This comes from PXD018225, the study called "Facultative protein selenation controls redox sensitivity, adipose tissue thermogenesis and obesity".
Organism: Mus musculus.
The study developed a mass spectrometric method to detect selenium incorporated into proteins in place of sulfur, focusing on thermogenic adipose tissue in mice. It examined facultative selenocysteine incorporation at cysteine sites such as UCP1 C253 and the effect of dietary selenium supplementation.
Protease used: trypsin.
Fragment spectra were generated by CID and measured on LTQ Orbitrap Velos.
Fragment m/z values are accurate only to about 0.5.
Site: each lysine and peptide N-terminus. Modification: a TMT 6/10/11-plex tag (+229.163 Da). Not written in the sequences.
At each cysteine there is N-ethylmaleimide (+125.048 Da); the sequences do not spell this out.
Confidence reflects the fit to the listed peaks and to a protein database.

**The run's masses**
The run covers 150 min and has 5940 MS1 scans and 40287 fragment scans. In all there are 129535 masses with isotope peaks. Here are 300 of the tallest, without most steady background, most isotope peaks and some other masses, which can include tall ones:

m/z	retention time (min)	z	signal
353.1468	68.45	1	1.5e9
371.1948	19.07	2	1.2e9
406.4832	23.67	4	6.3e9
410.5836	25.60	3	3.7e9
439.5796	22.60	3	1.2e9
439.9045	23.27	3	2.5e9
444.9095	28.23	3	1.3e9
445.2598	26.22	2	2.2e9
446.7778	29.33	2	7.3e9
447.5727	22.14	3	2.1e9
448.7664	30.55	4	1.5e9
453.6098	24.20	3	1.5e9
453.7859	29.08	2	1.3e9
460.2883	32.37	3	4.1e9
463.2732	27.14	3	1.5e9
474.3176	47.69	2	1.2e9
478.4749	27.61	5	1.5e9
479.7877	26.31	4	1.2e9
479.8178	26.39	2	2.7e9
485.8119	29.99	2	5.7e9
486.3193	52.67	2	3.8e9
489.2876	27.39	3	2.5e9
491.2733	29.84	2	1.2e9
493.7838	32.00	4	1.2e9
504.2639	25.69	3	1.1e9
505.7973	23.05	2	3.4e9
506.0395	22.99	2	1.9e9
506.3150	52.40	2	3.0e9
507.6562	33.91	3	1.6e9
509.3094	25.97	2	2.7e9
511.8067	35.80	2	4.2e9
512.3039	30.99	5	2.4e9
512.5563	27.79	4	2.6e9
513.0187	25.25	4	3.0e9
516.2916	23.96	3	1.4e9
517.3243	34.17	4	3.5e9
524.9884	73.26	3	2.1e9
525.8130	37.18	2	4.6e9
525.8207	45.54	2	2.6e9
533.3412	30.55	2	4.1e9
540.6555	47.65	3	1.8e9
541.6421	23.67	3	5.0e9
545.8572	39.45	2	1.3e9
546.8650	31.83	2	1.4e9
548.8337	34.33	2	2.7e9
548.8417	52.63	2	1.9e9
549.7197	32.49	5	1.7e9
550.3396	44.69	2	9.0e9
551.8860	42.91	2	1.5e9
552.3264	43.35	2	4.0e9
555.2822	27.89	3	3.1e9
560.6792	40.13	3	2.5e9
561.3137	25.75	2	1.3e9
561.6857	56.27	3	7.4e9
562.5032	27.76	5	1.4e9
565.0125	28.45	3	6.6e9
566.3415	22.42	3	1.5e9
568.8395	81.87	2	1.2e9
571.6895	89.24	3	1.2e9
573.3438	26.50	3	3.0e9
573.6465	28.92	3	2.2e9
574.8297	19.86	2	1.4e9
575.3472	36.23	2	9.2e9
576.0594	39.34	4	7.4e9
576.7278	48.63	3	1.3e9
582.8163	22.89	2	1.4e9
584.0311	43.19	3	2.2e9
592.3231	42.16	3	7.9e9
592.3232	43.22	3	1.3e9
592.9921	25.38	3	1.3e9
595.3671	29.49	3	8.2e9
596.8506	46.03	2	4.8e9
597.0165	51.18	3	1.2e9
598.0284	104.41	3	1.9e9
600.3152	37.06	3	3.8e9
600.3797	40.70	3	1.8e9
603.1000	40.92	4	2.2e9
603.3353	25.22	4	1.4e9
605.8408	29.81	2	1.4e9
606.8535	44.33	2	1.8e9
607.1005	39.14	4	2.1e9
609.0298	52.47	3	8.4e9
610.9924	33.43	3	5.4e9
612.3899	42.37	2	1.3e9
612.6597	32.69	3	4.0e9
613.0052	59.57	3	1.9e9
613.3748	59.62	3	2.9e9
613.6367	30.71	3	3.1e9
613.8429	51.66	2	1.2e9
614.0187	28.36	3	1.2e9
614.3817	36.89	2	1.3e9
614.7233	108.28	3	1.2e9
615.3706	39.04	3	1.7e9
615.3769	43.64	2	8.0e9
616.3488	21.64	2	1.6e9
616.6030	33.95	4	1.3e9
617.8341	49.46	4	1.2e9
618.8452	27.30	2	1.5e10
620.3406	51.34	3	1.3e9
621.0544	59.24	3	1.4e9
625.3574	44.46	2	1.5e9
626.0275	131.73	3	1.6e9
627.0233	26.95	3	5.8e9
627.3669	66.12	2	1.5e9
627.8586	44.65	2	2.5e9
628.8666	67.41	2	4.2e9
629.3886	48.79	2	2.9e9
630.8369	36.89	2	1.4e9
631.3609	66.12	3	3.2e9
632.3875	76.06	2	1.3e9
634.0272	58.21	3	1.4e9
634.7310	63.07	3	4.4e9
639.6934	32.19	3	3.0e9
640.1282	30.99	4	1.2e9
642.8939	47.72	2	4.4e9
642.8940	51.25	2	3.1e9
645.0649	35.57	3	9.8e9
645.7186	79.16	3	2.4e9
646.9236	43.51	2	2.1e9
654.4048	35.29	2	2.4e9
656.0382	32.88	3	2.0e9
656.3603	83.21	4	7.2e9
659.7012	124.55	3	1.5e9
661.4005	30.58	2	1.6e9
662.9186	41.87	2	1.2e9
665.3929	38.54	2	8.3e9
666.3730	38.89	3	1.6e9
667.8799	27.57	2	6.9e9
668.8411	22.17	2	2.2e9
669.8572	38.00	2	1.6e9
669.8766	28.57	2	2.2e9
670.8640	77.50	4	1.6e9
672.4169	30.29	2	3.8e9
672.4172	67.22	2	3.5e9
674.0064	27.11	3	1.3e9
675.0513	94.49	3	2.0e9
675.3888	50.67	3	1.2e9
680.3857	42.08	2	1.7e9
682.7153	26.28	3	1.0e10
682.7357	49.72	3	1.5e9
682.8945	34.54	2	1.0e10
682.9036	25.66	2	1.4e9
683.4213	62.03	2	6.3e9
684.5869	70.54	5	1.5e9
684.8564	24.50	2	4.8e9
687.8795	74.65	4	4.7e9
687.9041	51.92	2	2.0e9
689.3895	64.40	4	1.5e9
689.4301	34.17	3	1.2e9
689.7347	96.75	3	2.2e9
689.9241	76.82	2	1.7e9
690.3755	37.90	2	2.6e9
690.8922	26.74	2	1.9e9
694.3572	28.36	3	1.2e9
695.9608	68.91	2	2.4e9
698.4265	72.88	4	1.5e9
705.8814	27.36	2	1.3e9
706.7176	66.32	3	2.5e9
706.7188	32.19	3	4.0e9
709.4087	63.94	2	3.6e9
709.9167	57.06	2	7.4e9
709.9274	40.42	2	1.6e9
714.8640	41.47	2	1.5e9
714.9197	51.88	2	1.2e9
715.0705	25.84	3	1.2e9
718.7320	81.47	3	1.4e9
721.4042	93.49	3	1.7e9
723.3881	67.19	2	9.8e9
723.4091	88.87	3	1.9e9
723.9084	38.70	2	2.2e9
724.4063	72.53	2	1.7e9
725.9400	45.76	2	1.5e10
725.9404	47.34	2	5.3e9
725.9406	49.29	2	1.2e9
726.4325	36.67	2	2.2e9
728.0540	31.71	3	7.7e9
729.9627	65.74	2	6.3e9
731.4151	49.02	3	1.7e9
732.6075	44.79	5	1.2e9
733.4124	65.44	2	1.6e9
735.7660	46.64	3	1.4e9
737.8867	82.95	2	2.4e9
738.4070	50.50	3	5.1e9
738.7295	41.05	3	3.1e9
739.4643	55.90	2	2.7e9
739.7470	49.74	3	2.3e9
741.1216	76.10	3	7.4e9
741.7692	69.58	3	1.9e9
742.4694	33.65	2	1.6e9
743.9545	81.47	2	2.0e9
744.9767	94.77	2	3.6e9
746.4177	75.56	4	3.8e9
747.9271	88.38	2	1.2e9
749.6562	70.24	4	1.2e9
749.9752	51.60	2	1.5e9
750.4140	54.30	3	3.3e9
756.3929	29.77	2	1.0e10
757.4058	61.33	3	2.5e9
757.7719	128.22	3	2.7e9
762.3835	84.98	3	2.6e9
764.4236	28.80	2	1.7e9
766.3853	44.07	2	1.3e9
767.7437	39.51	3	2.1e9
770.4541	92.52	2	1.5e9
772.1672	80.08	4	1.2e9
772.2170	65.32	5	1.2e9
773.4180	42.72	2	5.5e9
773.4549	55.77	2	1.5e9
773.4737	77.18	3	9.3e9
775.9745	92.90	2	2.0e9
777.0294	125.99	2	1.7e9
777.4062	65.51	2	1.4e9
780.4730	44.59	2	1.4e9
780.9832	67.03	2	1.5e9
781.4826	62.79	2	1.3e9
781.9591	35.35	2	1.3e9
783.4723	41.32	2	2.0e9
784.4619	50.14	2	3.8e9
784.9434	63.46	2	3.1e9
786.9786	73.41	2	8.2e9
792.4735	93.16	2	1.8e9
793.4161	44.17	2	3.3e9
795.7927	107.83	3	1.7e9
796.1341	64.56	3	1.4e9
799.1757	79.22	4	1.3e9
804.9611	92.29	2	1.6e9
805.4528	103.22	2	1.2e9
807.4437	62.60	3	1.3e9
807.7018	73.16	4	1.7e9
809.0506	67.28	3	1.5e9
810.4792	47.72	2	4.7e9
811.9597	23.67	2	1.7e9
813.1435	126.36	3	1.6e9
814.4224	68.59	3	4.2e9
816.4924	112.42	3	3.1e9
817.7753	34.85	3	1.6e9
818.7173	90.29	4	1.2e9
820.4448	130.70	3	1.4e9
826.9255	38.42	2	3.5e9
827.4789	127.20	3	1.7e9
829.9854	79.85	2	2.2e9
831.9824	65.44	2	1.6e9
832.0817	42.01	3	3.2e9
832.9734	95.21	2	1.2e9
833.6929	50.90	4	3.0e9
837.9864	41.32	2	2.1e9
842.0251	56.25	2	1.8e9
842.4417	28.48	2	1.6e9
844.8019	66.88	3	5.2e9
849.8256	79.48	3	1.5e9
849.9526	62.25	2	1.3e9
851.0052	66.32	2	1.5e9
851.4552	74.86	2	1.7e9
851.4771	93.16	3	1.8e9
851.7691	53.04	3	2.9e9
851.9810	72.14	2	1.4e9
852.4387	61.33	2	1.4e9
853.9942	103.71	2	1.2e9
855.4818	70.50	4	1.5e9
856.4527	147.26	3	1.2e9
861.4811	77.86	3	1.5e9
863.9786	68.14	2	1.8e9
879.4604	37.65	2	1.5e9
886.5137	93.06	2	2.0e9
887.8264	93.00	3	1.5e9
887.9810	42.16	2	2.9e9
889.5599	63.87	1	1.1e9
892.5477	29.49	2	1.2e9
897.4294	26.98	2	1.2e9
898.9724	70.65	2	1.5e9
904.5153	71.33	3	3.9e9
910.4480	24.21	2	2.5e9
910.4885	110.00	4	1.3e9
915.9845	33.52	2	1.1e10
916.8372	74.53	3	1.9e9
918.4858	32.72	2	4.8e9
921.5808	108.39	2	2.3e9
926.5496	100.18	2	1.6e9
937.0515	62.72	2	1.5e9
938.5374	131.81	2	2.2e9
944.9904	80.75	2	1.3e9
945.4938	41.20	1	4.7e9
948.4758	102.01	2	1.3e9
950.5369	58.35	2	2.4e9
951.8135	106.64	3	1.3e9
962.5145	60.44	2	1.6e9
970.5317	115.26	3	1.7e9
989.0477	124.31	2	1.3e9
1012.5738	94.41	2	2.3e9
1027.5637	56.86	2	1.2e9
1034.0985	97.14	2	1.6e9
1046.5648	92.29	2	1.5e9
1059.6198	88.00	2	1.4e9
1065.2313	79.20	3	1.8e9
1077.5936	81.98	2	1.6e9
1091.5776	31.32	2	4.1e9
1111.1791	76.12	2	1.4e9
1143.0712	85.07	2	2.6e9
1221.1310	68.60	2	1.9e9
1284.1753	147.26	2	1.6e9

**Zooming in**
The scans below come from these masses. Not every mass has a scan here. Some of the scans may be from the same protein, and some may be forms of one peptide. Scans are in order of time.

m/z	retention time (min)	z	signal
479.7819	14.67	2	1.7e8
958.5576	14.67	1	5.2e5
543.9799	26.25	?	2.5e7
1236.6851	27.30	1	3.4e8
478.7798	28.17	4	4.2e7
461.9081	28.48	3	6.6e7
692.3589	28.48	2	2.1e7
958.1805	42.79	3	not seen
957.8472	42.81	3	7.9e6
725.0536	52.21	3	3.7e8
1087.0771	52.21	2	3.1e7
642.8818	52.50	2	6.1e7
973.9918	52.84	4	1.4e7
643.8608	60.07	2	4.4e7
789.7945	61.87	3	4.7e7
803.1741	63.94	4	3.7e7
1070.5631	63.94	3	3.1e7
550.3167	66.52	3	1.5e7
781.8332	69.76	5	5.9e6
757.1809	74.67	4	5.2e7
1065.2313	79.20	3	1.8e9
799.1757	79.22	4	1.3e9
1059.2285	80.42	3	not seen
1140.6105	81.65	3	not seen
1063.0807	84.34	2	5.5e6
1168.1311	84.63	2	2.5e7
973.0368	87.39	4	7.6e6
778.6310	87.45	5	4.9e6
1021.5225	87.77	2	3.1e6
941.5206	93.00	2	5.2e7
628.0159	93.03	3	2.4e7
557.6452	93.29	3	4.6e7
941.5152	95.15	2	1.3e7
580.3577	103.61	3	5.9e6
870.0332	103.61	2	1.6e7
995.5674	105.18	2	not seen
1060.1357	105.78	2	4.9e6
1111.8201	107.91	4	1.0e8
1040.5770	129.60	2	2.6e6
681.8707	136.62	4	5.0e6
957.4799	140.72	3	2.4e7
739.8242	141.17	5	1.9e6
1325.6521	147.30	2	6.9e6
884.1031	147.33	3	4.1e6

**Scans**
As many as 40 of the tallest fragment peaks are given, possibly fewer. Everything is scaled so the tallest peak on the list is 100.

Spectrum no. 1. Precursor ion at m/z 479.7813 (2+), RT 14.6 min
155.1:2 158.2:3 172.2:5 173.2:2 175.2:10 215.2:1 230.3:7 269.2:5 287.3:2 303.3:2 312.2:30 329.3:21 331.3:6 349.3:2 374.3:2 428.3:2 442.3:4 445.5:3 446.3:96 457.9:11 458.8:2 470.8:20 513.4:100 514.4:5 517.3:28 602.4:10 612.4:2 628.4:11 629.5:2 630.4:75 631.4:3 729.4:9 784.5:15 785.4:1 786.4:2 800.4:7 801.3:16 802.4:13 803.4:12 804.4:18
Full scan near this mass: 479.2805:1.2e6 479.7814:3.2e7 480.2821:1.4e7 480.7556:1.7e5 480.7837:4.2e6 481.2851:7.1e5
Fragment assignments: y(1) +R (175.2) | y(3) +PG (329.3) | y(4) +I (442.3) | y(5) +A (513.4) | y(6) +D (628.4) | b(1) +T (331.3) | b(2) +D (446.3) | b(3) +A (517.3) | b(4) +I (630.4) | b(6) +PG (784.5) | y(1)-NH3 (158.2) | y(3)-NH3 (312.2) | b(2)-H2O (428.3) | b(4)-H2O (612.4) | a(1) (303.3) | a(4) (602.4) | precursor-H2O^2 (470.8) | y(5) isotope (514.4) | y(6) isotope (629.5) | b(4) isotope (631.4) | b(6) isotope (785.4)
Suggested sequence: TDAIPGR (high)
From: Cytochrome c oxidase subunit 2 (Mtco2, P00405)

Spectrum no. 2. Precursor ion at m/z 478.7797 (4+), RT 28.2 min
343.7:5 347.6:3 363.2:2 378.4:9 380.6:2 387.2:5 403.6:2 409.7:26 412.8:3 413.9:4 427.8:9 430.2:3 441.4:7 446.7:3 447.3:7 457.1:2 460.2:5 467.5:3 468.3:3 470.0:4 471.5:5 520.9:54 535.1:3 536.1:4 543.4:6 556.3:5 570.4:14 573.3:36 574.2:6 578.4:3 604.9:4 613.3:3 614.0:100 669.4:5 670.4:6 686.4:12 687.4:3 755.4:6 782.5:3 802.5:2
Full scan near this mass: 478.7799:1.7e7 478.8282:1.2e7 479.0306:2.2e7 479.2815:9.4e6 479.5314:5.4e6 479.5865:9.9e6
Fragment assignments: no assignments
Suggested sequence: none found

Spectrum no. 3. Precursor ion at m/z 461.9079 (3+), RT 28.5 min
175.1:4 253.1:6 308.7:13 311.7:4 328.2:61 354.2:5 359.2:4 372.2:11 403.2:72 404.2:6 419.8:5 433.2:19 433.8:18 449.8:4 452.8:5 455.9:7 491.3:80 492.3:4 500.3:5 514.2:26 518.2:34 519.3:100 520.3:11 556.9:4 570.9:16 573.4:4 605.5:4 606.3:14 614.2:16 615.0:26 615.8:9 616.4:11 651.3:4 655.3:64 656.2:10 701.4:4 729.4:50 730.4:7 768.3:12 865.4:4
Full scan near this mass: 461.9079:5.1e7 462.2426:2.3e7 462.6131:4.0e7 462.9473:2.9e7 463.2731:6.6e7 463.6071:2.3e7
Fragment assignments: y(1) +R (175.1) | y(2) +C (403.2) | y(3) +D (518.2) | y(4) +H (655.3) | y(4)^2 (328.2) | y(5) +L (768.3) | y(6) +P (865.4) | y(6)^2 (433.2) | b(2) +AA (372.2) | b(3) +F (519.3) | b(4) +P (616.4) | b(4)^2 (308.7) | b(5) +L (729.4) | b(6)^2 +H (433.8) | b(8)^2 +DC (605.5) | b(2)-H2O (354.2) | a(3) or b(7)^2 (491.3) | precursor-H2O^3 (455.9) | y(2) isotope (404.2) | b(3) isotope (520.3) | y(4) isotope (656.2) | b(5) isotope (730.4)
Suggested sequence: AAFPLHDCR (high)
From: Anoctamin (Ano6, A0A2I3BPY8)

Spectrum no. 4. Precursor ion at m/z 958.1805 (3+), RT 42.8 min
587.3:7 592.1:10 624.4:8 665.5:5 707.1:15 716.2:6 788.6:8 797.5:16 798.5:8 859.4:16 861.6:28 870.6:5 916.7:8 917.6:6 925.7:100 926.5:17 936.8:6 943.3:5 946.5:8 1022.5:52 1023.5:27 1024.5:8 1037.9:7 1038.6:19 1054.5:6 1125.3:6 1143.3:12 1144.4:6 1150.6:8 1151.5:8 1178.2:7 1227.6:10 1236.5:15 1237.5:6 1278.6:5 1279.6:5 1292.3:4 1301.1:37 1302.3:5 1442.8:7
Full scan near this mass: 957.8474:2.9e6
Fragment assignments: y(5) (587.3) | y(7) +PL (797.5) | y(8) +Q(deam) (926.5) | y(9) +P (1023.5) | y(10) +Q (1151.5) | y(11) +Q (1279.6) | y(12) +Y (1442.8) | y(19)^2 (1125.3) | b(4) (624.4) | b(8) (1054.5) | b(9)^2 +Q (592.1) | b(10)^2 +F (665.5) | b(13)^2 +TYQ (861.6) | b(14)^2 +Q (925.7) | b(16)^2 +PQ(deam) (1038.6) | b(21)^2 (1301.1) | b(11)-H2O^2 (707.1) | b(12)-H2O^2 (788.6) | b(14)-H2O^2 (916.7) | b(19)-H2O^2 (1178.2) | b(20)-H2O^2 (1227.6) | b(21)-H2O^2 (1292.3) | y(7) isotope (798.5) | y(9) isotope (1024.5)
Suggested sequence: LGHSPPHVQFTYQQPQ(deam)PLSVEPR (medium); else LGHSPPHVQFTYQQPQPLSVEPR via the M+1 peak (very low)
From: Plexin-B2 (Plxnb2, B2RXS4)

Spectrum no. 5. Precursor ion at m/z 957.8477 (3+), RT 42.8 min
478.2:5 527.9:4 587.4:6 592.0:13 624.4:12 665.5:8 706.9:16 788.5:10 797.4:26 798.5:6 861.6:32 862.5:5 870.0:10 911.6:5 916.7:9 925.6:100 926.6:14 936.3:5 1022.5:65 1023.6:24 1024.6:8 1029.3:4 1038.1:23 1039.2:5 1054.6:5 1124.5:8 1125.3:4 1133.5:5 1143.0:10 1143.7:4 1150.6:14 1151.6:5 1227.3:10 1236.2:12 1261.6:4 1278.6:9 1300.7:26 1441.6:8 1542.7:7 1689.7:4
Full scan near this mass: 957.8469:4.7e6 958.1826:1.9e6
Fragment assignments: y(5) (587.4) | y(7) +PL (797.4) | y(9) +PQ (1022.5) | y(10) +Q (1150.6) | y(11) +Q (1278.6) | y(12) +Y (1441.6) | y(13) +T (1542.7) | y(14) +F (1689.7) | y(19)^2 (1124.5) | b(4) (624.4) | b(7)^2 +PPH (478.2) | b(8) +V (1054.6) | b(8)^2 (527.9) | b(9)^2 +Q (592.0) | b(10)^2 +F (665.5) | b(13)^2 +TYQ (861.6) | b(16)^2 +QPQ (1038.1) | b(18)^2 +PL (1143.0) | b(20)^2 +SV (1236.2) | b(21)^2 +E (1300.7) | y(10)-NH3 (1133.5) | y(11)-NH3 (1261.6) | b(11)-H2O^2 (706.9) | b(12)-H2O^2 (788.5) | b(14)-H2O^2 (916.7) | b(20)-H2O^2 (1227.3) | y(8) or b(14)^2 (925.6) | y(7) isotope (798.5) | y(9) isotope (1023.6) | y(10) isotope (1151.6)
Suggested sequence: LGHSPPHVQFTYQQPQPLSVEPR (high)
From: Plexin-B2 (Plxnb2, B2RXS4)

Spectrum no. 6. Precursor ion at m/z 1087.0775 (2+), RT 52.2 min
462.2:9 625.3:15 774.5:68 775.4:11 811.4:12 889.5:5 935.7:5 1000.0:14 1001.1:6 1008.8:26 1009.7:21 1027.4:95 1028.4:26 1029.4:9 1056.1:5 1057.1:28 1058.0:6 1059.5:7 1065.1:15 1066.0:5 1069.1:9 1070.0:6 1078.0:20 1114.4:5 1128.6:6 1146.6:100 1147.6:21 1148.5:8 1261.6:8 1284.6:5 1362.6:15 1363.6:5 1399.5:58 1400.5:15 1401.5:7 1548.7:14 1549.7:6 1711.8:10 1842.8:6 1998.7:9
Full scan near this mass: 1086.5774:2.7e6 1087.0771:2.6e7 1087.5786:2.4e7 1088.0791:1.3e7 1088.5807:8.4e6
Fragment assignments: y(4) (774.5) | y(5) +D (889.5) | y(7) +GL (1059.5) | y(8) +S (1146.6) | y(9) +D (1261.6) | y(10) +T (1362.6) | y(11) +W (1548.7) | y(12) +Y (1711.8) | y(13) +M (1842.8) | b(2) +TM (462.2) | b(3) +Y (625.3) | b(4) +W (811.4) | b(6) +TD (1027.4) | b(7) +S (1114.4) | b(9) +GL (1284.6) | b(10) +D (1399.5) | b(12)^2 +KI (935.7) | b(13)^2 +E (1000.0) | y(8)-H2O (1128.6) | precursor-H2O^2 (1078.0) | y(4) isotope (775.4) | b(6) isotope (1028.4) | y(8) isotope (1147.6) | y(10) isotope (1363.6) | b(10) isotope (1400.5) | y(11) isotope (1549.7)
Suggested sequence: TMYWTDSGLDKIER (high)
From: Nidogen-2 (Nid2, O88322)

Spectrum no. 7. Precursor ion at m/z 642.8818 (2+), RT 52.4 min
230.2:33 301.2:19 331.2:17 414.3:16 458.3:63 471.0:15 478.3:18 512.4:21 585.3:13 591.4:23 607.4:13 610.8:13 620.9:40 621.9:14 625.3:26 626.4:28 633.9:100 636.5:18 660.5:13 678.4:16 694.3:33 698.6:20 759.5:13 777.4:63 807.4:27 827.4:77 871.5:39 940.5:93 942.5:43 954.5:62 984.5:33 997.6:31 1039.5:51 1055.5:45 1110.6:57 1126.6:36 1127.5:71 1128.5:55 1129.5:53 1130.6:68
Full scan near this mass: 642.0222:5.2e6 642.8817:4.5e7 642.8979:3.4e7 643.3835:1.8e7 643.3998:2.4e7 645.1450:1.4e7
Fragment assignments: y(5) (607.4) | y(6) +S (694.3) | y(7) +L (807.4) | y(8) +F (954.5) | b(1) +T (331.2) | b(2) +F (478.3) | b(3) +L (591.4) | b(4) +S (678.4) | b(5) +V (777.4) | b(6) +Y (940.5) | b(7) +V (1039.5) | b(8) +A (1110.6) | b(5)-H2O (759.5) | precursor-H2O^2 (633.9)
Suggested sequence: TFLSVYVAR (high)
From: ATP-binding cassette sub-family D member 1 (Abcd1, P48410)

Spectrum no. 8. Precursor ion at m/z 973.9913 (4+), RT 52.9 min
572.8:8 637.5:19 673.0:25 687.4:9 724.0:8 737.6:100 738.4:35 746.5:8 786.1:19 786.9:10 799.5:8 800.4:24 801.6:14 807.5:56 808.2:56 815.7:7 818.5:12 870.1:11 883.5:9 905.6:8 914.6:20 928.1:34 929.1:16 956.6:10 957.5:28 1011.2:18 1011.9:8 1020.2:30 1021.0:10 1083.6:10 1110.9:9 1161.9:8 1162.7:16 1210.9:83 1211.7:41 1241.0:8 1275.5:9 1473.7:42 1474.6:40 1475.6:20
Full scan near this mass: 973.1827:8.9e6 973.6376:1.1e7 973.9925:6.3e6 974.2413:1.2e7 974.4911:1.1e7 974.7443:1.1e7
Fragment assignments: y(6) (746.5) | y(7) +H (883.5) | y(9) +IS (1083.6) | y(16)^2 (928.1) | y(22)^2 (1210.9) | y(22)^3 (807.5) | y(23)^2 +E (1275.5) | b(5)^2 (572.8) | b(6)^2 +E (637.5) | b(7)^2 +A (673.0) | b(8) +E (1473.7) | b(8)^2 (737.6) | b(9)^2 +P (786.1) | b(11)^2 +PA (870.1) | b(12)^2 +A (905.6) | b(14)^2 +TQ (1020.2) | b(8) isotope (1474.6)
Suggested sequence: KCEAEEAEPPAATQPQTSETQISHLLESER (fairly high)
From: Apoptotic chromatin condensation inducer in the nucleus (Acin1, Q9JIX8)

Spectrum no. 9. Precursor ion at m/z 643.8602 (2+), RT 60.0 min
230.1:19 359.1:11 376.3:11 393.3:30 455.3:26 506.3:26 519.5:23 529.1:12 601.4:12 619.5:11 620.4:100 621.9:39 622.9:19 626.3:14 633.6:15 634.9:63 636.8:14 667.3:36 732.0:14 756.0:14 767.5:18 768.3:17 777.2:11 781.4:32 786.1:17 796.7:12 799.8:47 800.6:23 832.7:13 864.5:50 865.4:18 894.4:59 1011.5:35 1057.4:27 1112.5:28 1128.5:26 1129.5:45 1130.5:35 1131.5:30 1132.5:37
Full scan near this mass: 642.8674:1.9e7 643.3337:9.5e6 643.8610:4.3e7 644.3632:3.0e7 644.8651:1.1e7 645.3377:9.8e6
Fragment assignments: y(5) (667.3) | y(6) +N (781.4) | y(7) +L (894.4) | b(1) +Y (393.3) | b(2) +L (506.3) | b(3) +N (620.4) | b(5) +PF (864.5) | b(6) +F (1011.5) | b(7) +T (1112.5) | precursor-H2O^2 (634.9) | b(5) isotope (865.4)
Suggested sequence: YLNPFFTR (high)
From: Sodium/hydrogen exchanger 8 (Slc9a8, Q8R4D1)

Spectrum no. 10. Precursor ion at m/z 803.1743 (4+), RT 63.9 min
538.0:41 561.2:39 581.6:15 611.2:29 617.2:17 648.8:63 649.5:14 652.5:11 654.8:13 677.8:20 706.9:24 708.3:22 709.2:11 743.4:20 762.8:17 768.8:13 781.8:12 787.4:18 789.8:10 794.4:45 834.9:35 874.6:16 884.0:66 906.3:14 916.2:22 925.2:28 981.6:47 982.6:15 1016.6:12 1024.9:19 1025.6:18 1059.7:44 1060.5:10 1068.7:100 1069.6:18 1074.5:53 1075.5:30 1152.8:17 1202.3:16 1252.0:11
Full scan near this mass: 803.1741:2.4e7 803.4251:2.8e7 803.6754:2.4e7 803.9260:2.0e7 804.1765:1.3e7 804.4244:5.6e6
Fragment assignments: y(5) (561.2) | y(6) +M(ox) (708.3) | y(8) +VV (906.3) | y(10) +PA (1074.5) | y(10)^2 (538.0) | b(7)^2 (652.5) | b(11)^2 (874.6) | b(12)^2 +T (925.2) | b(13)^2 +L (981.6) | b(15)^2 +SS (1068.7) | b(17)^2 +PA (1152.8) | b(18)^2 +V (1202.3) | b(19)^2 +V (1252.0) | b(5)-NH3 (743.4) | b(12)-H2O^2 (916.2) | b(15)-H2O^2 (1059.7) | y(6) isotope (709.2) | y(10) isotope (1075.5)
Suggested sequence: TITSQWKEEDATLSSPAVVM(ox)PTMGR (fairly high)
From: Methylmalonate-semialdehyde/malonate-semialdehyde dehydrogenase [acylating], mitochondrial (Aldh6a1, Q9EQ20)

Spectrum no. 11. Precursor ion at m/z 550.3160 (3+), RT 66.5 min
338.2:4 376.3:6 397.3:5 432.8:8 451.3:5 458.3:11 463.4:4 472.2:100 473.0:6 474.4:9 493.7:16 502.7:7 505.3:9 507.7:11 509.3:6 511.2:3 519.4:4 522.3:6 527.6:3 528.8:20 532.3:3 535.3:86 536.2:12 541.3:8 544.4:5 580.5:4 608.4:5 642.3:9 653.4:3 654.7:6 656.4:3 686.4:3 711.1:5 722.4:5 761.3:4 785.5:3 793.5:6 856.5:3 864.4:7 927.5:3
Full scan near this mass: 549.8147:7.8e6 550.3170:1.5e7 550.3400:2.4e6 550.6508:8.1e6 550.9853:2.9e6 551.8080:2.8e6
Fragment assignments: no assignments
Suggested sequence: none found

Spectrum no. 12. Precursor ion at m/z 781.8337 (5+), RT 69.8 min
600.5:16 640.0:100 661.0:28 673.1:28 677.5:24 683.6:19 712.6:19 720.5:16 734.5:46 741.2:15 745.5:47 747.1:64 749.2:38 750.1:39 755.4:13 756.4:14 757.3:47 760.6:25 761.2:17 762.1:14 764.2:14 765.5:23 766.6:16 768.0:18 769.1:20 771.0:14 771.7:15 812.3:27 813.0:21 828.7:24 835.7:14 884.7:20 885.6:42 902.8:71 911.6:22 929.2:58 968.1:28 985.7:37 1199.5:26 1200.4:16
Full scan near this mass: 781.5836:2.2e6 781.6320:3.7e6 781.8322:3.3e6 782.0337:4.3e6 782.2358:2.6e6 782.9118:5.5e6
Fragment assignments: y(7) (1199.5) | y(7)^2 (600.5) | y(9)^2 +VK (828.7) | y(10)^2 +N (885.6) | y(12)^2 +IS (985.7) | y(15)^3 +PTI (761.2) | b(8)^2 (661.0) | b(9)^2 +F (734.5) | b(13)^2 (911.6) | b(14)^2 +I (968.1) | y(3)-H2O (749.2) | b(19)^3 or b(13)-H2O^2 (902.8) | y(7) isotope (1200.4)
Suggested sequence: VKGYENGNFVGPTIISNVKPSM(ox)TCYK via the M+1 peak (medium); else VKGYENGNFVGPTIISNVKP(ox)SMTCYK via the M+1 peak (very low)
From: Methylmalonate-semialdehyde/malonate-semialdehyde dehydrogenase [acylating], mitochondrial (Aldh6a1, Q9EQ20)

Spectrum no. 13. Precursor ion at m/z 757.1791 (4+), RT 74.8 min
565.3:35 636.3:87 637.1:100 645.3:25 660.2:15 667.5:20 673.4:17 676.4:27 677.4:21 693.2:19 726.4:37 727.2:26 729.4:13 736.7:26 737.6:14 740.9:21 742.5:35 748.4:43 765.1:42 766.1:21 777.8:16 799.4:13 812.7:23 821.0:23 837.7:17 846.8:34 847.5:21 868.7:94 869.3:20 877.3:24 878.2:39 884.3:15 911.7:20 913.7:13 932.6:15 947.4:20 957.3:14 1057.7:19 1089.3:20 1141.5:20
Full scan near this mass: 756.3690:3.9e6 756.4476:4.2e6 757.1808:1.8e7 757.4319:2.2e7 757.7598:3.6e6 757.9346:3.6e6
Fragment assignments: y(3) +NKK (847.5) | y(7)^2 (636.3) | y(8)^2 +I (693.2) | y(9)^2 +S (736.7) | y(10)^2 +G (765.1) | y(11)^2 +Y (846.8) | b(4) (676.4) | b(11)^2 (667.5) | b(14)^2 +YGS (821.0) | b(15)^2 +I (877.3) | y(5)-H2O (1057.7) | b(15)-H2O^2 (868.7)
Suggested sequence: VYLAPDGTSAEYGSIPVDINKK via the M+1 peak (medium)
From: Plexin-B2 (Plxnb2, B2RXS4), if the peptide is right

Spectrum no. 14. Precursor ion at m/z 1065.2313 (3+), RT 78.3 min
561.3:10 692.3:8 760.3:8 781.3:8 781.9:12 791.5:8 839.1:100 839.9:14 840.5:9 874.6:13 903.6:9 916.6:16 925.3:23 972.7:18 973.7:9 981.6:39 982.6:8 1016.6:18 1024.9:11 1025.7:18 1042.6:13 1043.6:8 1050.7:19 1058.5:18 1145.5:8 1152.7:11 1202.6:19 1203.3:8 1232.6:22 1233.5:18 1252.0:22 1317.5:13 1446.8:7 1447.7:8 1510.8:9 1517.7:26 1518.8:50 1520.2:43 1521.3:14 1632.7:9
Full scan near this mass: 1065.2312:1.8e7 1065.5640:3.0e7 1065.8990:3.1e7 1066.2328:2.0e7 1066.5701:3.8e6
Against scan 10, the neutral mass is about 16.00 Da lighter. Recurring here: that scan's b(11)^2, b(12)^2, b(13)^2, b(17)^2, b(18)^2, b(19)^2 and y(5). Shifted by that mass: scan 10's y(6) to 692.3, y(10) to 1058.5.
Fragment assignments: y(5) (561.3) | y(6) +M (692.3) | y(7) +V (791.5) | y(10) +PAV (1058.5) | y(11) +S (1145.5) | y(12) +S (1232.6) | y(14) +TL (1446.8) | y(15) +A (1517.7) | y(16) +D (1632.7) | b(5) (760.3) | b(9)^2 (781.3) | b(10)^2 +D (839.1) | b(11)^2 +A (874.6) | b(12)^2 +T (925.3) | b(13)^2 +L (981.6) | b(14)^2 +S (1024.9) | b(17)^2 +SPA (1152.7) | b(18)^2 +V (1202.6) | b(19)^2 +V (1252.0) | b(20)^2 +M (1317.5) | b(13)-H2O^2 (972.7) | y(12) isotope (1233.5) | y(14) isotope (1447.7)
Suggested sequence: TITSQWKEEDATLSSPAVVMPTMGR (high)
From: Methylmalonate-semialdehyde/malonate-semialdehyde dehydrogenase [acylating], mitochondrial (Aldh6a1, Q9EQ20)

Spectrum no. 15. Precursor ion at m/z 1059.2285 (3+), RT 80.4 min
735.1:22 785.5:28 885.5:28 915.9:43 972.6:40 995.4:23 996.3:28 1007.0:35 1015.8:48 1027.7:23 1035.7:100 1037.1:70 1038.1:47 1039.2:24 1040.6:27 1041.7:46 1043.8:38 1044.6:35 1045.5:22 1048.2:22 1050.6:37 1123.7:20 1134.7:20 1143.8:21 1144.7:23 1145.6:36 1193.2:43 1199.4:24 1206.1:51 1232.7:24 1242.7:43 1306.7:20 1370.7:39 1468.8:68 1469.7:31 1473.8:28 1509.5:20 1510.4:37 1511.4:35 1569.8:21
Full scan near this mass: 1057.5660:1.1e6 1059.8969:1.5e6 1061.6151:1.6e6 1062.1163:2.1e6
Fragment assignments: y(11) (1145.6) | y(12) +S (1232.7) | b(12)^2 (915.9) | b(13)^2 +L (972.6) | b(14)^2 +S (1015.8) | b(17)^2 +SPA (1143.8) | b(18)^2 +V (1193.2) | b(19)^2 +V (1242.7) | y(10)-H2O (1040.6) | b(17)-H2O^2 (1134.7)
Suggested sequence: TITSQWKEED(-h2o)ATLSSPAVVMPTMGR (very low); else TITSQWKEEDAT(-h2o)LSSPAVVMPTMGR (very low); else T(-h2o)ITSQWKEEDATLSSPAVVMPTMGR (very low); else TIT(-h2o)SQWKEEDATLSSPAVVMPTMGR (very low)
From: Methylmalonate-semialdehyde/malonate-semialdehyde dehydrogenase [acylating], mitochondrial (Aldh6a1, Q9EQ20), if the peptide is right

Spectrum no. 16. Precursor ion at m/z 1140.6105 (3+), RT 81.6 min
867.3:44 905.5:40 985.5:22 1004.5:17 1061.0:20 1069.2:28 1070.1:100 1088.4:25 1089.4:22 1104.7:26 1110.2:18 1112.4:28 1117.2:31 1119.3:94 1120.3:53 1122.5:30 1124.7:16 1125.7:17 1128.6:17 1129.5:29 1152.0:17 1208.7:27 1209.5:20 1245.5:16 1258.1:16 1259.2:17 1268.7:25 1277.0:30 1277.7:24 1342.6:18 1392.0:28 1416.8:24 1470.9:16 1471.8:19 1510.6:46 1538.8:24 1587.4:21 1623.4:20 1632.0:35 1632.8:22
Fragment assignments: y(11) (1004.5) | y(12) +L (1117.2) | y(13) +Q (1245.5) | y(23)^2 (1277.0) | y(24)^2 +M (1342.6) | y(25)^2 +V (1392.0) | y(28)^2 +HGV (1538.8) | b(6) (867.3) | b(16)^2 (1088.4) | b(17)^2 +Q (1152.0) | b(18)^2 +L (1208.7) | b(19)^2 +V (1258.1) | b(28)^2 (1623.4) | y(10) or b(22)^3 (905.5)
Suggested sequence: NHGVVMPD(-h2o)ANKENTLNQLVGAAFGAAGQR (very low); else NHGVVMPDANKENT(-h2o)LNQLVGAAFGAAGQR (very low); else NHGVVMPDANKE(-h2o)NTLNQLVGAAFGAAGQR (very low)
From: Methylmalonate-semialdehyde/malonate-semialdehyde dehydrogenase [acylating], mitochondrial (Aldh6a1, Q9EQ20), if the peptide is right

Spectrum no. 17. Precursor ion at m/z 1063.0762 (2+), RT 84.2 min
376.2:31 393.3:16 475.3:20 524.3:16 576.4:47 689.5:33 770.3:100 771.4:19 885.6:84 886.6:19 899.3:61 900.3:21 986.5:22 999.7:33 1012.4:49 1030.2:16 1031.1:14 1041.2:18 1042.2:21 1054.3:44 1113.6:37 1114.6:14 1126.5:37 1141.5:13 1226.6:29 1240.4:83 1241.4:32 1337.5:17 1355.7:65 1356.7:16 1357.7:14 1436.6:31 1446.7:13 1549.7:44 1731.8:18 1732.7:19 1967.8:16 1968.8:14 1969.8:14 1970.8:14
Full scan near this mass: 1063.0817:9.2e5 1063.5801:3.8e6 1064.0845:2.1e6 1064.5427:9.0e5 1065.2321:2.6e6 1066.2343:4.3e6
Fragment assignments: y(1) +K (376.2) | y(2) +V (475.3) | y(3) +T (576.4) | y(4) +L (689.5) | y(6) +PV (885.6) | y(7) +N (999.7) | y(8) +N (1113.6) | y(9) +I (1226.6) | y(10) +E (1355.7) | b(1) +Y (393.3) | b(2) +M (524.3) | b(4) +MD (770.3) | b(5) +E (899.3) | b(6) +I (1012.4) | b(7) +N (1126.5) | b(8) +N (1240.4) | b(9) +P (1337.5) | b(10) +V (1436.6) | b(11) +L (1549.7) | b(13)-H2O (1731.8) | precursor-H2O^2 (1054.3) | b(4) isotope (771.4) | y(6) isotope (886.6) | b(5) isotope (900.3) | y(8) isotope (1114.6) | b(8) isotope (1241.4) | y(10) isotope (1356.7) | b(13)-H2O isotope (1732.7)
Suggested sequence: YMMDEINNPVLTVK (high)
From: Cytochrome c oxidase subunit 2 (Mtco2, P00405)

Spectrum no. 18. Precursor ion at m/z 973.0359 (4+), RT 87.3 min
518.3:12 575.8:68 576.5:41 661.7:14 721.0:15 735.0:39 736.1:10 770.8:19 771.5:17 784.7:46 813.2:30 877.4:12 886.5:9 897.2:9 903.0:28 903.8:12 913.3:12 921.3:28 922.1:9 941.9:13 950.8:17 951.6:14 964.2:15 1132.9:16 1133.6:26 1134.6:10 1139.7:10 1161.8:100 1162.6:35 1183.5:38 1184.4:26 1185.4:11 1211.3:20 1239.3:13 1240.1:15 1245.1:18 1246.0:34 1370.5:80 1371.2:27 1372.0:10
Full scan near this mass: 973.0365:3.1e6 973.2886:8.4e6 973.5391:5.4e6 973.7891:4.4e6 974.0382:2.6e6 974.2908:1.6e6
Fragment assignments: y(7) (1183.5) | y(10)^2 +NVK (877.4) | y(11)^2 +S (921.3) | y(16)^2 (1161.8) | y(17)^2 +V (1211.3) | y(20)^2 +GNF (1370.5) | b(5)^2 (518.3) | b(6)^2 +N(deam) (575.8) | b(8)^2 +GN (661.7) | b(9)^2 +F (735.0) | b(10)^2 +V (784.7) | b(11)^2 +G (813.2) | b(13)-H2O^2 or b(19)^3 (903.0) | y(7) isotope (1184.4)
Suggested sequence: VKGYEN(deam)GNFVGPTIISNVKPSMTCYK (fairly high)
From: Methylmalonate-semialdehyde/malonate-semialdehyde dehydrogenase [acylating], mitochondrial (Aldh6a1, Q9EQ20)

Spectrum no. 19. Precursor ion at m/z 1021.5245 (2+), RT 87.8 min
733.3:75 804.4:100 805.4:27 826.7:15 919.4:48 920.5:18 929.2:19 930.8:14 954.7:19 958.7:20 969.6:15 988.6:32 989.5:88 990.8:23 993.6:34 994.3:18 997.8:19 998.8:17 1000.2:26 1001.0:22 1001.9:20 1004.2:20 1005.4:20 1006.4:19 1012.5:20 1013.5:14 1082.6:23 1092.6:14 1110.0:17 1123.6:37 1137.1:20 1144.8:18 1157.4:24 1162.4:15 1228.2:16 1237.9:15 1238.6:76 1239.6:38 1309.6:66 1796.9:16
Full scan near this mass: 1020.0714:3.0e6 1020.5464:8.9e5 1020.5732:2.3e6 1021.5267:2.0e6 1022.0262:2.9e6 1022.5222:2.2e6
Fragment assignments: y(4) (804.4) | y(5) +N(deam) (919.4) | y(8) +GSV (1162.4) | y(9) +F (1309.6) | b(8) (1123.6) | b(9) +N(deam) (1238.6) | y(3) or b(4) (733.3) | precursor-H2O^2 (1012.5) | y(4) isotope (805.4) | y(5) isotope (920.5) | b(9) isotope (1239.6)
Suggested sequence: QFLDFGSVN(deam)ACEK (low)
From: [Pyruvate dehydrogenase (acetyl-transferring)] kinase isozyme 1, mitochondrial (Pdk1, Q8BFP9), if the peptide is right

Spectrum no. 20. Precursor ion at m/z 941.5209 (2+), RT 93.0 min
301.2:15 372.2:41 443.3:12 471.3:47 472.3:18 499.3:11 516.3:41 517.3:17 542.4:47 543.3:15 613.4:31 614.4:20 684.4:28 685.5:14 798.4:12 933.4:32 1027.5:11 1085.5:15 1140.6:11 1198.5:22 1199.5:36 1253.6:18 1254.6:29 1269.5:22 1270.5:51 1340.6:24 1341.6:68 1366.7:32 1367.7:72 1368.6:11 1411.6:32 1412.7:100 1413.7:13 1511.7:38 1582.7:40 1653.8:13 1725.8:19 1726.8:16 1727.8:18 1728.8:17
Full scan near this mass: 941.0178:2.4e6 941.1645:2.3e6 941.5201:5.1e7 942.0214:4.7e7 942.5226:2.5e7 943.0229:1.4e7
Fragment assignments: y(4) (516.3) | y(9) (1198.5) | y(10) +A (1269.5) | y(11) +A (1340.6) | y(12) +A (1411.6) | b(1) +A (301.2) | b(2) +A (372.2) | b(3) +V (471.3) | b(4) +A (542.4) | b(5) +A (613.4) | b(6) +A (684.4) | b(7) +N (798.4) | b(10) +CIN (1253.6) | b(11) +I (1366.7) | y(4)-NH3 (499.3) | a(3) (443.3) | precursor-NH3^2 (933.4) | b(3) isotope (472.3) | y(4) isotope (517.3) | b(4) isotope (543.3) | b(6) isotope (685.5)
Suggested sequence: AAVAAANCINIPLMR (high)
From: Sideroflexin-1 (Sfxn1, Q99JR1) (or a close relative)

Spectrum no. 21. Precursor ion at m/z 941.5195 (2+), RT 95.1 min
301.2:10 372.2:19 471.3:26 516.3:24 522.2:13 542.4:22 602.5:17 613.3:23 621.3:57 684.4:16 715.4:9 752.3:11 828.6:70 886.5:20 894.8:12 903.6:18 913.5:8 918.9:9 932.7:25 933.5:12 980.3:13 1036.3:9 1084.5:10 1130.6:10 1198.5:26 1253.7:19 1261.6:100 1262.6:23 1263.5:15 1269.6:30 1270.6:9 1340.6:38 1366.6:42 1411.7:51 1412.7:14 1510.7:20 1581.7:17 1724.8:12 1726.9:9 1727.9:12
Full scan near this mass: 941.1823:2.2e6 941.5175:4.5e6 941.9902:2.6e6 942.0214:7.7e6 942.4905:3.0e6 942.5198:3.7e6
The same precursor as scan 20, but 2 min later. The peaks in common include that scan's b(6), b(10), b(11), y(4), y(9), y(10), y(11) and y(12).
Fragment assignments: y(4) (516.3) | y(8) (1084.5) | y(9) +N (1198.5) | y(10) +A (1269.6) | y(11) +A (1340.6) | y(12) +A (1411.7) | y(13) +V (1510.7) | y(14) +A (1581.7) | b(1) +A (301.2) | b(2) +A (372.2) | b(3) +V (471.3) | b(4) +A (542.4) | b(5) +A (613.3) | b(6) +A (684.4) | b(10) (1253.7) | b(11) +I (1366.6) | precursor-H2O^2 (932.7) | y(10) isotope (1270.6) | y(12) isotope (1412.7)
Suggested sequence: AAVAAANCINIPLMR (high)
From: Sideroflexin-1 (Sfxn1, Q99JR1) (or a close relative)

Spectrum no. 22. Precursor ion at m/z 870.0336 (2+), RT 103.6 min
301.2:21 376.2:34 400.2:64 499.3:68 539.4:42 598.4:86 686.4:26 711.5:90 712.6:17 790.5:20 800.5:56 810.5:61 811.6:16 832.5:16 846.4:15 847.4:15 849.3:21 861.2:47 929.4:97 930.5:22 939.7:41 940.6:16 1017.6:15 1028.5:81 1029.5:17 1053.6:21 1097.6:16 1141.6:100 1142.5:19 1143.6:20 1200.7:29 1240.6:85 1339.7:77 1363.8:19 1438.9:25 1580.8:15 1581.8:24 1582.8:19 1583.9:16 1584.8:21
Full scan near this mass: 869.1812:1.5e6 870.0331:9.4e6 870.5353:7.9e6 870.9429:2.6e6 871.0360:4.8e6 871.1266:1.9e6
Fragment assignments: y(1) +K (376.2) | y(2) +Y (539.4) | y(3) +F (686.4) | y(4) +N (800.5) | y(5) +E (929.4) | y(6) +V (1028.5) | y(7) +L (1141.6) | y(8) +V (1240.6) | y(9) +V (1339.7) | y(10) +V (1438.9) | b(1) +A (301.2) | b(2) +V (400.2) | b(3) +V (499.3) | b(4) +V (598.4) | b(5) +L (711.5) | b(6) +V (810.5) | b(7) +E (939.7) | b(8) +N (1053.6) | b(9) +F (1200.7) | b(10) +Y (1363.8) | precursor-H2O^2 (861.2) | b(5) isotope (712.6) | b(6) isotope (811.6) | y(5) isotope (930.5) | b(7) isotope (940.6) | y(6) isotope (1029.5) | y(7) isotope (1142.5)
Suggested sequence: AVVVLVENFYK (high)
From: Protein S100-A16 (S100a16, Q9D708)

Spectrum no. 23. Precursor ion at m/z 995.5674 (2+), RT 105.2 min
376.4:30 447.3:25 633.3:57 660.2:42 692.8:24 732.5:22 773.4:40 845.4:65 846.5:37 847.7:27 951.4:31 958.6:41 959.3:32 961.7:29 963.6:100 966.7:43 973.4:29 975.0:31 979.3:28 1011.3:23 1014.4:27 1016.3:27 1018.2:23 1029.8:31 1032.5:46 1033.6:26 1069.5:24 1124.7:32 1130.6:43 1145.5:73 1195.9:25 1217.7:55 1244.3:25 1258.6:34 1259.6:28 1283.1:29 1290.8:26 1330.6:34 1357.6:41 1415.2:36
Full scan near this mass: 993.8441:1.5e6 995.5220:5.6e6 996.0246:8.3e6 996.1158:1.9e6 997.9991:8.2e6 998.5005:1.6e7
Fragment assignments: y(1) +K (376.4) | y(2) +A (447.3) | y(4) +GE (633.3) | y(5) +V (732.5) | y(6) +L (845.4) | y(7) +I (958.6) | y(8) +A (1029.8) | y(9) +T (1130.6) | y(10) +S (1217.7) | y(11) +L (1330.6) | b(3) +CMA (660.2) | b(4) +L (773.4) | b(6) +ST (961.7) | b(7) +A (1032.5) | b(8) +I (1145.5) | b(9) +L (1258.6) | b(10) +V (1357.6) | b(7)-H2O (1014.4) | y(6) isotope (846.5) | b(7) isotope (1033.6) | b(9) isotope (1259.6)
Suggested sequence: CMALSTAILVGEAK (high)
From: Methylmalonate-semialdehyde/malonate-semialdehyde dehydrogenase [acylating], mitochondrial (Aldh6a1, Q9EQ20)

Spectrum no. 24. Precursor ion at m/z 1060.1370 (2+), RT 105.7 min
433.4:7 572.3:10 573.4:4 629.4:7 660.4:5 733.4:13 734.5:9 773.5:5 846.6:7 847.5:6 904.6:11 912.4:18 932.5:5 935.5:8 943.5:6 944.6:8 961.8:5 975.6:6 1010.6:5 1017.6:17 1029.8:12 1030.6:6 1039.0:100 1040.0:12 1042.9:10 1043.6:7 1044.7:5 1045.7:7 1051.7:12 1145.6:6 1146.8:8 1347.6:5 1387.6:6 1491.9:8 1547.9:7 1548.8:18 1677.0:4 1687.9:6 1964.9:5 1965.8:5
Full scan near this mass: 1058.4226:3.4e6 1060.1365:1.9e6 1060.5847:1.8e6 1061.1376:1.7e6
Fragment assignments: y(2) +GK (433.4) | y(4) +NL (660.4) | y(5) +L (773.5) | y(7) +GL (943.5) | y(9) +TT (1145.6) | y(13) (1547.9) | b(3) +TLQ (572.3) | b(4) +G (629.4)
Suggested sequence: TLQGPFTTTGLLNLGK (fairly high)
From: 2-oxoadipate dehydrogenase complex component E1 (Dhtkd1, A2ATU0)

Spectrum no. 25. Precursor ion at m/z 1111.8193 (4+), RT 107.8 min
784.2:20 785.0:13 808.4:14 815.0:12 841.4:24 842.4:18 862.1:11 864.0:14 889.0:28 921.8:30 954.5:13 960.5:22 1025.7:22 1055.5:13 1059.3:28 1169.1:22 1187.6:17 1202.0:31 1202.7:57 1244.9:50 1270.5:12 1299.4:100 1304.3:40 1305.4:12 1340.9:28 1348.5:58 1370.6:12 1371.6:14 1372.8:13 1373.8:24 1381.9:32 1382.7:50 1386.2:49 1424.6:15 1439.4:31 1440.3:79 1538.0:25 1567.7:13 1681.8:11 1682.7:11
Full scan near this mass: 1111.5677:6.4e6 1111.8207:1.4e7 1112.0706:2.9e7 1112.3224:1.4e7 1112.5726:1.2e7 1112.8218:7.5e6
Fragment assignments: y(6) (841.4) | y(8) +N(deam)V (1055.5) | y(10) +SQ (1270.5) | y(11) +T (1371.6) | y(13) +PV (1567.7) | b(5) (808.4) | b(14)^2 (862.1) | b(21)^2 (1381.9) | b(21)^3 (921.8) | b(22)^2 +D (1439.4) | b(28)^3 (1169.1) | b(29)^3 +V (1202.0) | b(30)^3 +Q (1244.9) | b(31)^3 +Y (1299.4) | b(32)^3 +F (1348.5) | b(33)^3 +L (1386.2) | y(11) isotope (1372.8)
Suggested sequence: HNDVIPTMAQGVTEYKESFGVDPVTSQN(deam)VQYFLDR (low); else HNDVIPTMAQGVTEYKESFGVDPVTSQNVQ(deam)YFLDR (very low); else HNDVIPTMAQGVTEYKESFGVDPVTSQNVQYFLDR via the M+1 peak (very low); else HNDVIPTMAQGVTEYKESFGVDPVTSQ(deam)NVQYFLDR (very low)
From: [Pyruvate dehydrogenase (acetyl-transferring)] kinase isozyme 1, mitochondrial (Pdk1, Q8BFP9), if the peptide is right

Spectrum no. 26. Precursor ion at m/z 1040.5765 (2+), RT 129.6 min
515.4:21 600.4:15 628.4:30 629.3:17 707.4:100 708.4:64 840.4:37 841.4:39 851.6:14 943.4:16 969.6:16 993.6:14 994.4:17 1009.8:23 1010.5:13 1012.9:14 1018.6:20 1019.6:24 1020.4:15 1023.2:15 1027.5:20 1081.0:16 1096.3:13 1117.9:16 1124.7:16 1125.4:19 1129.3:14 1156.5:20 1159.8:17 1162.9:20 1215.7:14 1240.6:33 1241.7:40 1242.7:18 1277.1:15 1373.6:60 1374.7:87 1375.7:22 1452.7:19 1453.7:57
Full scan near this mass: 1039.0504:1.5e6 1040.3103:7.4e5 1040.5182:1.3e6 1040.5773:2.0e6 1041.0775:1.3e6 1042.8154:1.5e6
Fragment assignments: y(4) (707.4) | y(6) +FD (969.6) | y(9) +GLT (1240.6) | y(11) +PN(deam) (1452.7) | b(3) +DIG (515.4) | b(4) +L (628.4) | b(6) +PN(deam) (840.4) | b(8) +GL (1010.5) | b(11) +TFD (1373.6) | b(10)-NH3 (1241.7) | b(12)-NH3 (1453.7) | a(4) (600.4) | b(10)-NH3 isotope (1242.7)
Suggested sequence: DIGLPN(deam)GLTFDPFSK (medium)
From: Nidogen-2 (Nid2, O88322), if the peptide is right

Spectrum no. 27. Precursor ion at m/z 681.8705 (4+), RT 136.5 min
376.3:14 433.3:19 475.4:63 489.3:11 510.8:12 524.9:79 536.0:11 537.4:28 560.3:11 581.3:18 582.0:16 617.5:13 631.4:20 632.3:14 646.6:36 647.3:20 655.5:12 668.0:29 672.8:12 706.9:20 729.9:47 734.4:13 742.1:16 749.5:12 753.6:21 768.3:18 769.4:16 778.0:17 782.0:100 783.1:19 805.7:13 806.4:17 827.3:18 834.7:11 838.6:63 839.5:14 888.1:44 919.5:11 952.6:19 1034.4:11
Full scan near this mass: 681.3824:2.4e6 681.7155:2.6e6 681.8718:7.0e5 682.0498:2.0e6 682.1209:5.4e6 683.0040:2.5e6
Fragment assignments: y(1) +K (376.3) | y(2) +I (489.3) | y(7)^2 (536.0) | y(8)^2 +Y (617.5) | y(9)^2 +T (668.0) | y(10)^2 +C (782.0) | y(11)^2 +L (838.6) | y(12)^2 +V (888.1) | y(13)^2 +E (952.6) | y(15)^3 +PW (729.9) | y(16)^3 +A (753.6) | b(3) +VHA (537.4) | b(6)^2 +PWE (475.4) | b(7)^2 +V (524.9) | b(8)^2 +L (581.3) | b(11)^2 +CTY (827.3)
Suggested sequence: VHAPWEVLCTYAEIMHIK via the M+1 peak (high)
From: Anoctamin (Ano6, A0A2I3BPY8)

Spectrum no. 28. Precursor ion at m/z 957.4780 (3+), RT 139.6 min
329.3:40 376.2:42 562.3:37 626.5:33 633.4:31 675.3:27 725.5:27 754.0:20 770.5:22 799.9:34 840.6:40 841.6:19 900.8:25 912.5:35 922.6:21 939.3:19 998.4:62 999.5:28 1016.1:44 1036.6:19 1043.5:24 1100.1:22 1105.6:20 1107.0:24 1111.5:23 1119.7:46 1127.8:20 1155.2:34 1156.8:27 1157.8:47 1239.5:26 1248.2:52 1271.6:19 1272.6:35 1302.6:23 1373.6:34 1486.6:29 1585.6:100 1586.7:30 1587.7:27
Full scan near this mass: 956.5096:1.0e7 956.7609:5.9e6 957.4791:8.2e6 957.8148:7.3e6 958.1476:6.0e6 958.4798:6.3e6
Fragment assignments: y(1) +K (376.2) | y(3) +AD (562.3) | y(4) +A (633.4) | y(5) +H (770.5) | y(6) +C (998.4) | y(7) +I (1111.5) | y(11)^2 (799.9) | y(15)^2 (1016.1) | y(20)^2 (1271.6) | b(1) +V (329.3) | b(4) +AIL (626.5) | b(5) +V (725.5) | b(6) +D (840.6) | b(9) +DMA (1157.8) | b(10) +D (1272.6) | b(11) +T (1373.6) | b(17)^2 (1119.7) | b(18)^2 +A (1155.2) | b(20)^2 +AD (1248.2) | b(20)-H2O^2 or b(20)-NH3^2 (1239.5) | b(6) isotope (841.6) | y(6) isotope (999.5)
Suggested sequence: VAILVDDMADTCGTICHAADK (high)
From: Ribose-phosphate pyrophosphokinase 2 (Prps2, Q9CS42) (or a close relative)

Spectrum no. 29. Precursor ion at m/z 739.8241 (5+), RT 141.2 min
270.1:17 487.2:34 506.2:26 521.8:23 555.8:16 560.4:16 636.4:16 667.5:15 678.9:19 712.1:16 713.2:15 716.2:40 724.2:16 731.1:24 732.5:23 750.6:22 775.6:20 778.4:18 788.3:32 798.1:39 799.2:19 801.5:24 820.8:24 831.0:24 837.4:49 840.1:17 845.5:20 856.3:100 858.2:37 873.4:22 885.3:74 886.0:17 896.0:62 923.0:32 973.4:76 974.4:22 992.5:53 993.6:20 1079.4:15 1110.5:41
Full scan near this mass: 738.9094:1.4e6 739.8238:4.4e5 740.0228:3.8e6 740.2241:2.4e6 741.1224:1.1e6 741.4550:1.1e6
Fragment assignments: y(10)^2 (775.6) | y(14)^3 (750.6) | y(15)^3 +L (788.3) | y(16)^3 +F (837.4) | y(17)^3 +G (856.3) | y(18)^3 +S (885.3) | y(19)^3 +L (923.0) | b(10)^2 (667.5) | b(13)^2 +LDV (831.0) | b(14)-H2O^2 (886.0)
Suggested sequence: DLLQTELSGFLDVQKDADAVDKVMK (fairly high)
From: Protein S100-A1 (S100a1, P56565)

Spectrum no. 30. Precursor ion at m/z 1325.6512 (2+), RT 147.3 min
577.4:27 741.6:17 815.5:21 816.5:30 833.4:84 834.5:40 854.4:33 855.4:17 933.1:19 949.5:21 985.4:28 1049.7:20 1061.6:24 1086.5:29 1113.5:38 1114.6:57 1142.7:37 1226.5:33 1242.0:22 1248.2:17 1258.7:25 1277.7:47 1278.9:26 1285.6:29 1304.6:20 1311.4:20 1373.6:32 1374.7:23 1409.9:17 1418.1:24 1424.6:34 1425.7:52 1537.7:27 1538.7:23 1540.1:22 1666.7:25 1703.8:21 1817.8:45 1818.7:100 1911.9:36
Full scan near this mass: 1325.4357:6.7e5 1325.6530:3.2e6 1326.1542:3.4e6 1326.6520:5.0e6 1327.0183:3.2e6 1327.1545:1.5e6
Fragment assignments: y(8) (833.4) | y(10) +LD (1061.6) | y(12) +SE (1277.7) | y(13) +F (1424.6) | y(14) +I (1537.7) | b(5) (854.4) | b(6) +M (985.4) | b(7) +Q (1113.5) | b(8) +I (1226.5) | b(9) +F (1373.6) | b(13) (1817.8) | y(8)-H2O (815.5) | y(5) or b(3) (577.4) | y(8) isotope (834.5) | b(5) isotope (855.4) | y(12) isotope (1278.9) | b(9) isotope (1374.7) | y(14) isotope (1538.7)
Suggested sequence: AFEYNMQIFSELDQAGSMLAR (fairly high)
From: Heme oxygenase 2 (Hmox2, O70252)

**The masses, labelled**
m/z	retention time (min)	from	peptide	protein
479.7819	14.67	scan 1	TDAIPGR	Mtco2
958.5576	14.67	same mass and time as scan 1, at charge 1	TDAIPGR	Mtco2
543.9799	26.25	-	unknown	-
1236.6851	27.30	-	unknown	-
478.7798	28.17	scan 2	unknown	-
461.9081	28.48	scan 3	AAFPLHDCR	Ano6
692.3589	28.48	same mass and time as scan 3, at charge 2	AAFPLHDCR	Ano6
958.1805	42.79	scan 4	LGHSPPHVQFTYQQPQ(deam)PLSVEPR (uncertain)	Plxnb2
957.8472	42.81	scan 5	LGHSPPHVQFTYQQPQPLSVEPR	Plxnb2
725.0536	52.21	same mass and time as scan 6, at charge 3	TMYWTDSGLDKIER	Nid2
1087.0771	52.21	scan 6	TMYWTDSGLDKIER	Nid2
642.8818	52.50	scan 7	TFLSVYVAR	Abcd1
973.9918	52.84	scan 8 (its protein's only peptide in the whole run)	KCEAEEAEPPAATQPQTSETQISHLLESER	Acin1 (rests on one peptide)
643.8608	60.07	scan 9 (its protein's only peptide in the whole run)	YLNPFFTR	Slc9a8 (rests on one peptide)
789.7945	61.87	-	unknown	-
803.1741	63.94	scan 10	TITSQWKEEDATLSSPAVVM(ox)PTMGR	Aldh6a1
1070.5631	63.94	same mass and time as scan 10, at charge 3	TITSQWKEEDATLSSPAVVM(ox)PTMGR	Aldh6a1
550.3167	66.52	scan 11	unknown	-
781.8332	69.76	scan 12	VKGYENGNFVGPTIISNVKPSM(ox)TCYK via the M+1 peak (site uncertain)	Aldh6a1
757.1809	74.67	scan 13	VYLAPDGTSAEYGSIPVDINKK via the M+1 peak (uncertain)	Plxnb2, if the peptide is right
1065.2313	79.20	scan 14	TITSQWKEEDATLSSPAVVMPTMGR	Aldh6a1
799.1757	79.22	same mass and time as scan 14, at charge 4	TITSQWKEEDATLSSPAVVMPTMGR	Aldh6a1
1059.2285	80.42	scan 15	TITSQWKEED(-h2o)ATLSSPAVVMPTMGR (only a guess)	Aldh6a1, if the peptide is right
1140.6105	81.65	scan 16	NHGVVMPD(-h2o)ANKENTLNQLVGAAFGAAGQR (only a guess)	Aldh6a1, if the peptide is right
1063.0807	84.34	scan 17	YMMDEINNPVLTVK	Mtco2
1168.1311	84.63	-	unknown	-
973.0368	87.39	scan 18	VKGYEN(deam)GNFVGPTIISNVKPSMTCYK	Aldh6a1
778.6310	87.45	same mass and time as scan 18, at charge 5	VKGYEN(deam)GNFVGPTIISNVKPSMTCYK	Aldh6a1
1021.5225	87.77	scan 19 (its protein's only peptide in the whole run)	QFLDFGSVN(deam)ACEK (uncertain)	Pdk1, if the peptide is right (rests on one peptide)
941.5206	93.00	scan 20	AAVAAANCINIPLMR	Sfxn1 (or a close relative)
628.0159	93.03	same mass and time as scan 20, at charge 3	AAVAAANCINIPLMR	Sfxn1 (or a close relative)
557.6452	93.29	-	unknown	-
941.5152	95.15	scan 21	AAVAAANCINIPLMR	Sfxn1 (or a close relative)
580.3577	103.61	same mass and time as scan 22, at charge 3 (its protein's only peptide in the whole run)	AVVVLVENFYK	S100a16 (rests on one peptide)
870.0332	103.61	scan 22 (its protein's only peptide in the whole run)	AVVVLVENFYK	S100a16 (rests on one peptide)
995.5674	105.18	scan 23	CMALSTAILVGEAK	Aldh6a1
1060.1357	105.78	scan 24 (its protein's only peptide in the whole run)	TLQGPFTTTGLLNLGK	Dhtkd1 (rests on one peptide)
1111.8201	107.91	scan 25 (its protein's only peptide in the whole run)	HNDVIPTMAQGVTEYKESFGVDPVTSQN(deam)VQYFLDR (only a guess)	Pdk1, if the peptide is right (rests on one peptide)
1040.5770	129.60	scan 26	DIGLPN(deam)GLTFDPFSK (uncertain)	Nid2, if the peptide is right
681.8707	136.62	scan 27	VHAPWEVLCTYAEIMHIK via the M+1 peak	Ano6
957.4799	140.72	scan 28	VAILVDDMADTCGTICHAADK	Prps2 (or a close relative)
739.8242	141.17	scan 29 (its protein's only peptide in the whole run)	DLLQTELSGFLDVQKDADAVDKVMK	S100a1 (rests on one peptide)
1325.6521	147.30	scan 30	AFEYNMQIFSELDQAGSMLAR	Hmox2
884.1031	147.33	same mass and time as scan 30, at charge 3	AFEYNMQIFSELDQAGSMLAR	Hmox2

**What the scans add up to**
- Scans 1 and 17: 2 peptides of Cytochrome c oxidase subunit 2 (Mtco2, P00405). These scans cover residues 85-98 and 172-178 of its 227 residues.
- Scans 3 and 27: 2 peptides of Anoctamin (Ano6, A0A2I3BPY8). These scans cover residues 128-145 and 244-252 of its 466 residues.
- Scans 10, 12, 14, 18 and 23: 3 peptides of Methylmalonate-semialdehyde/malonate-semialdehyde dehydrogenase [acylating], mitochondrial (Aldh6a1, Q9EQ20). These scans cover residues 317-330, 390-415 and 511-535 of its 535 residues. Scans 15 and 16 may belong here too.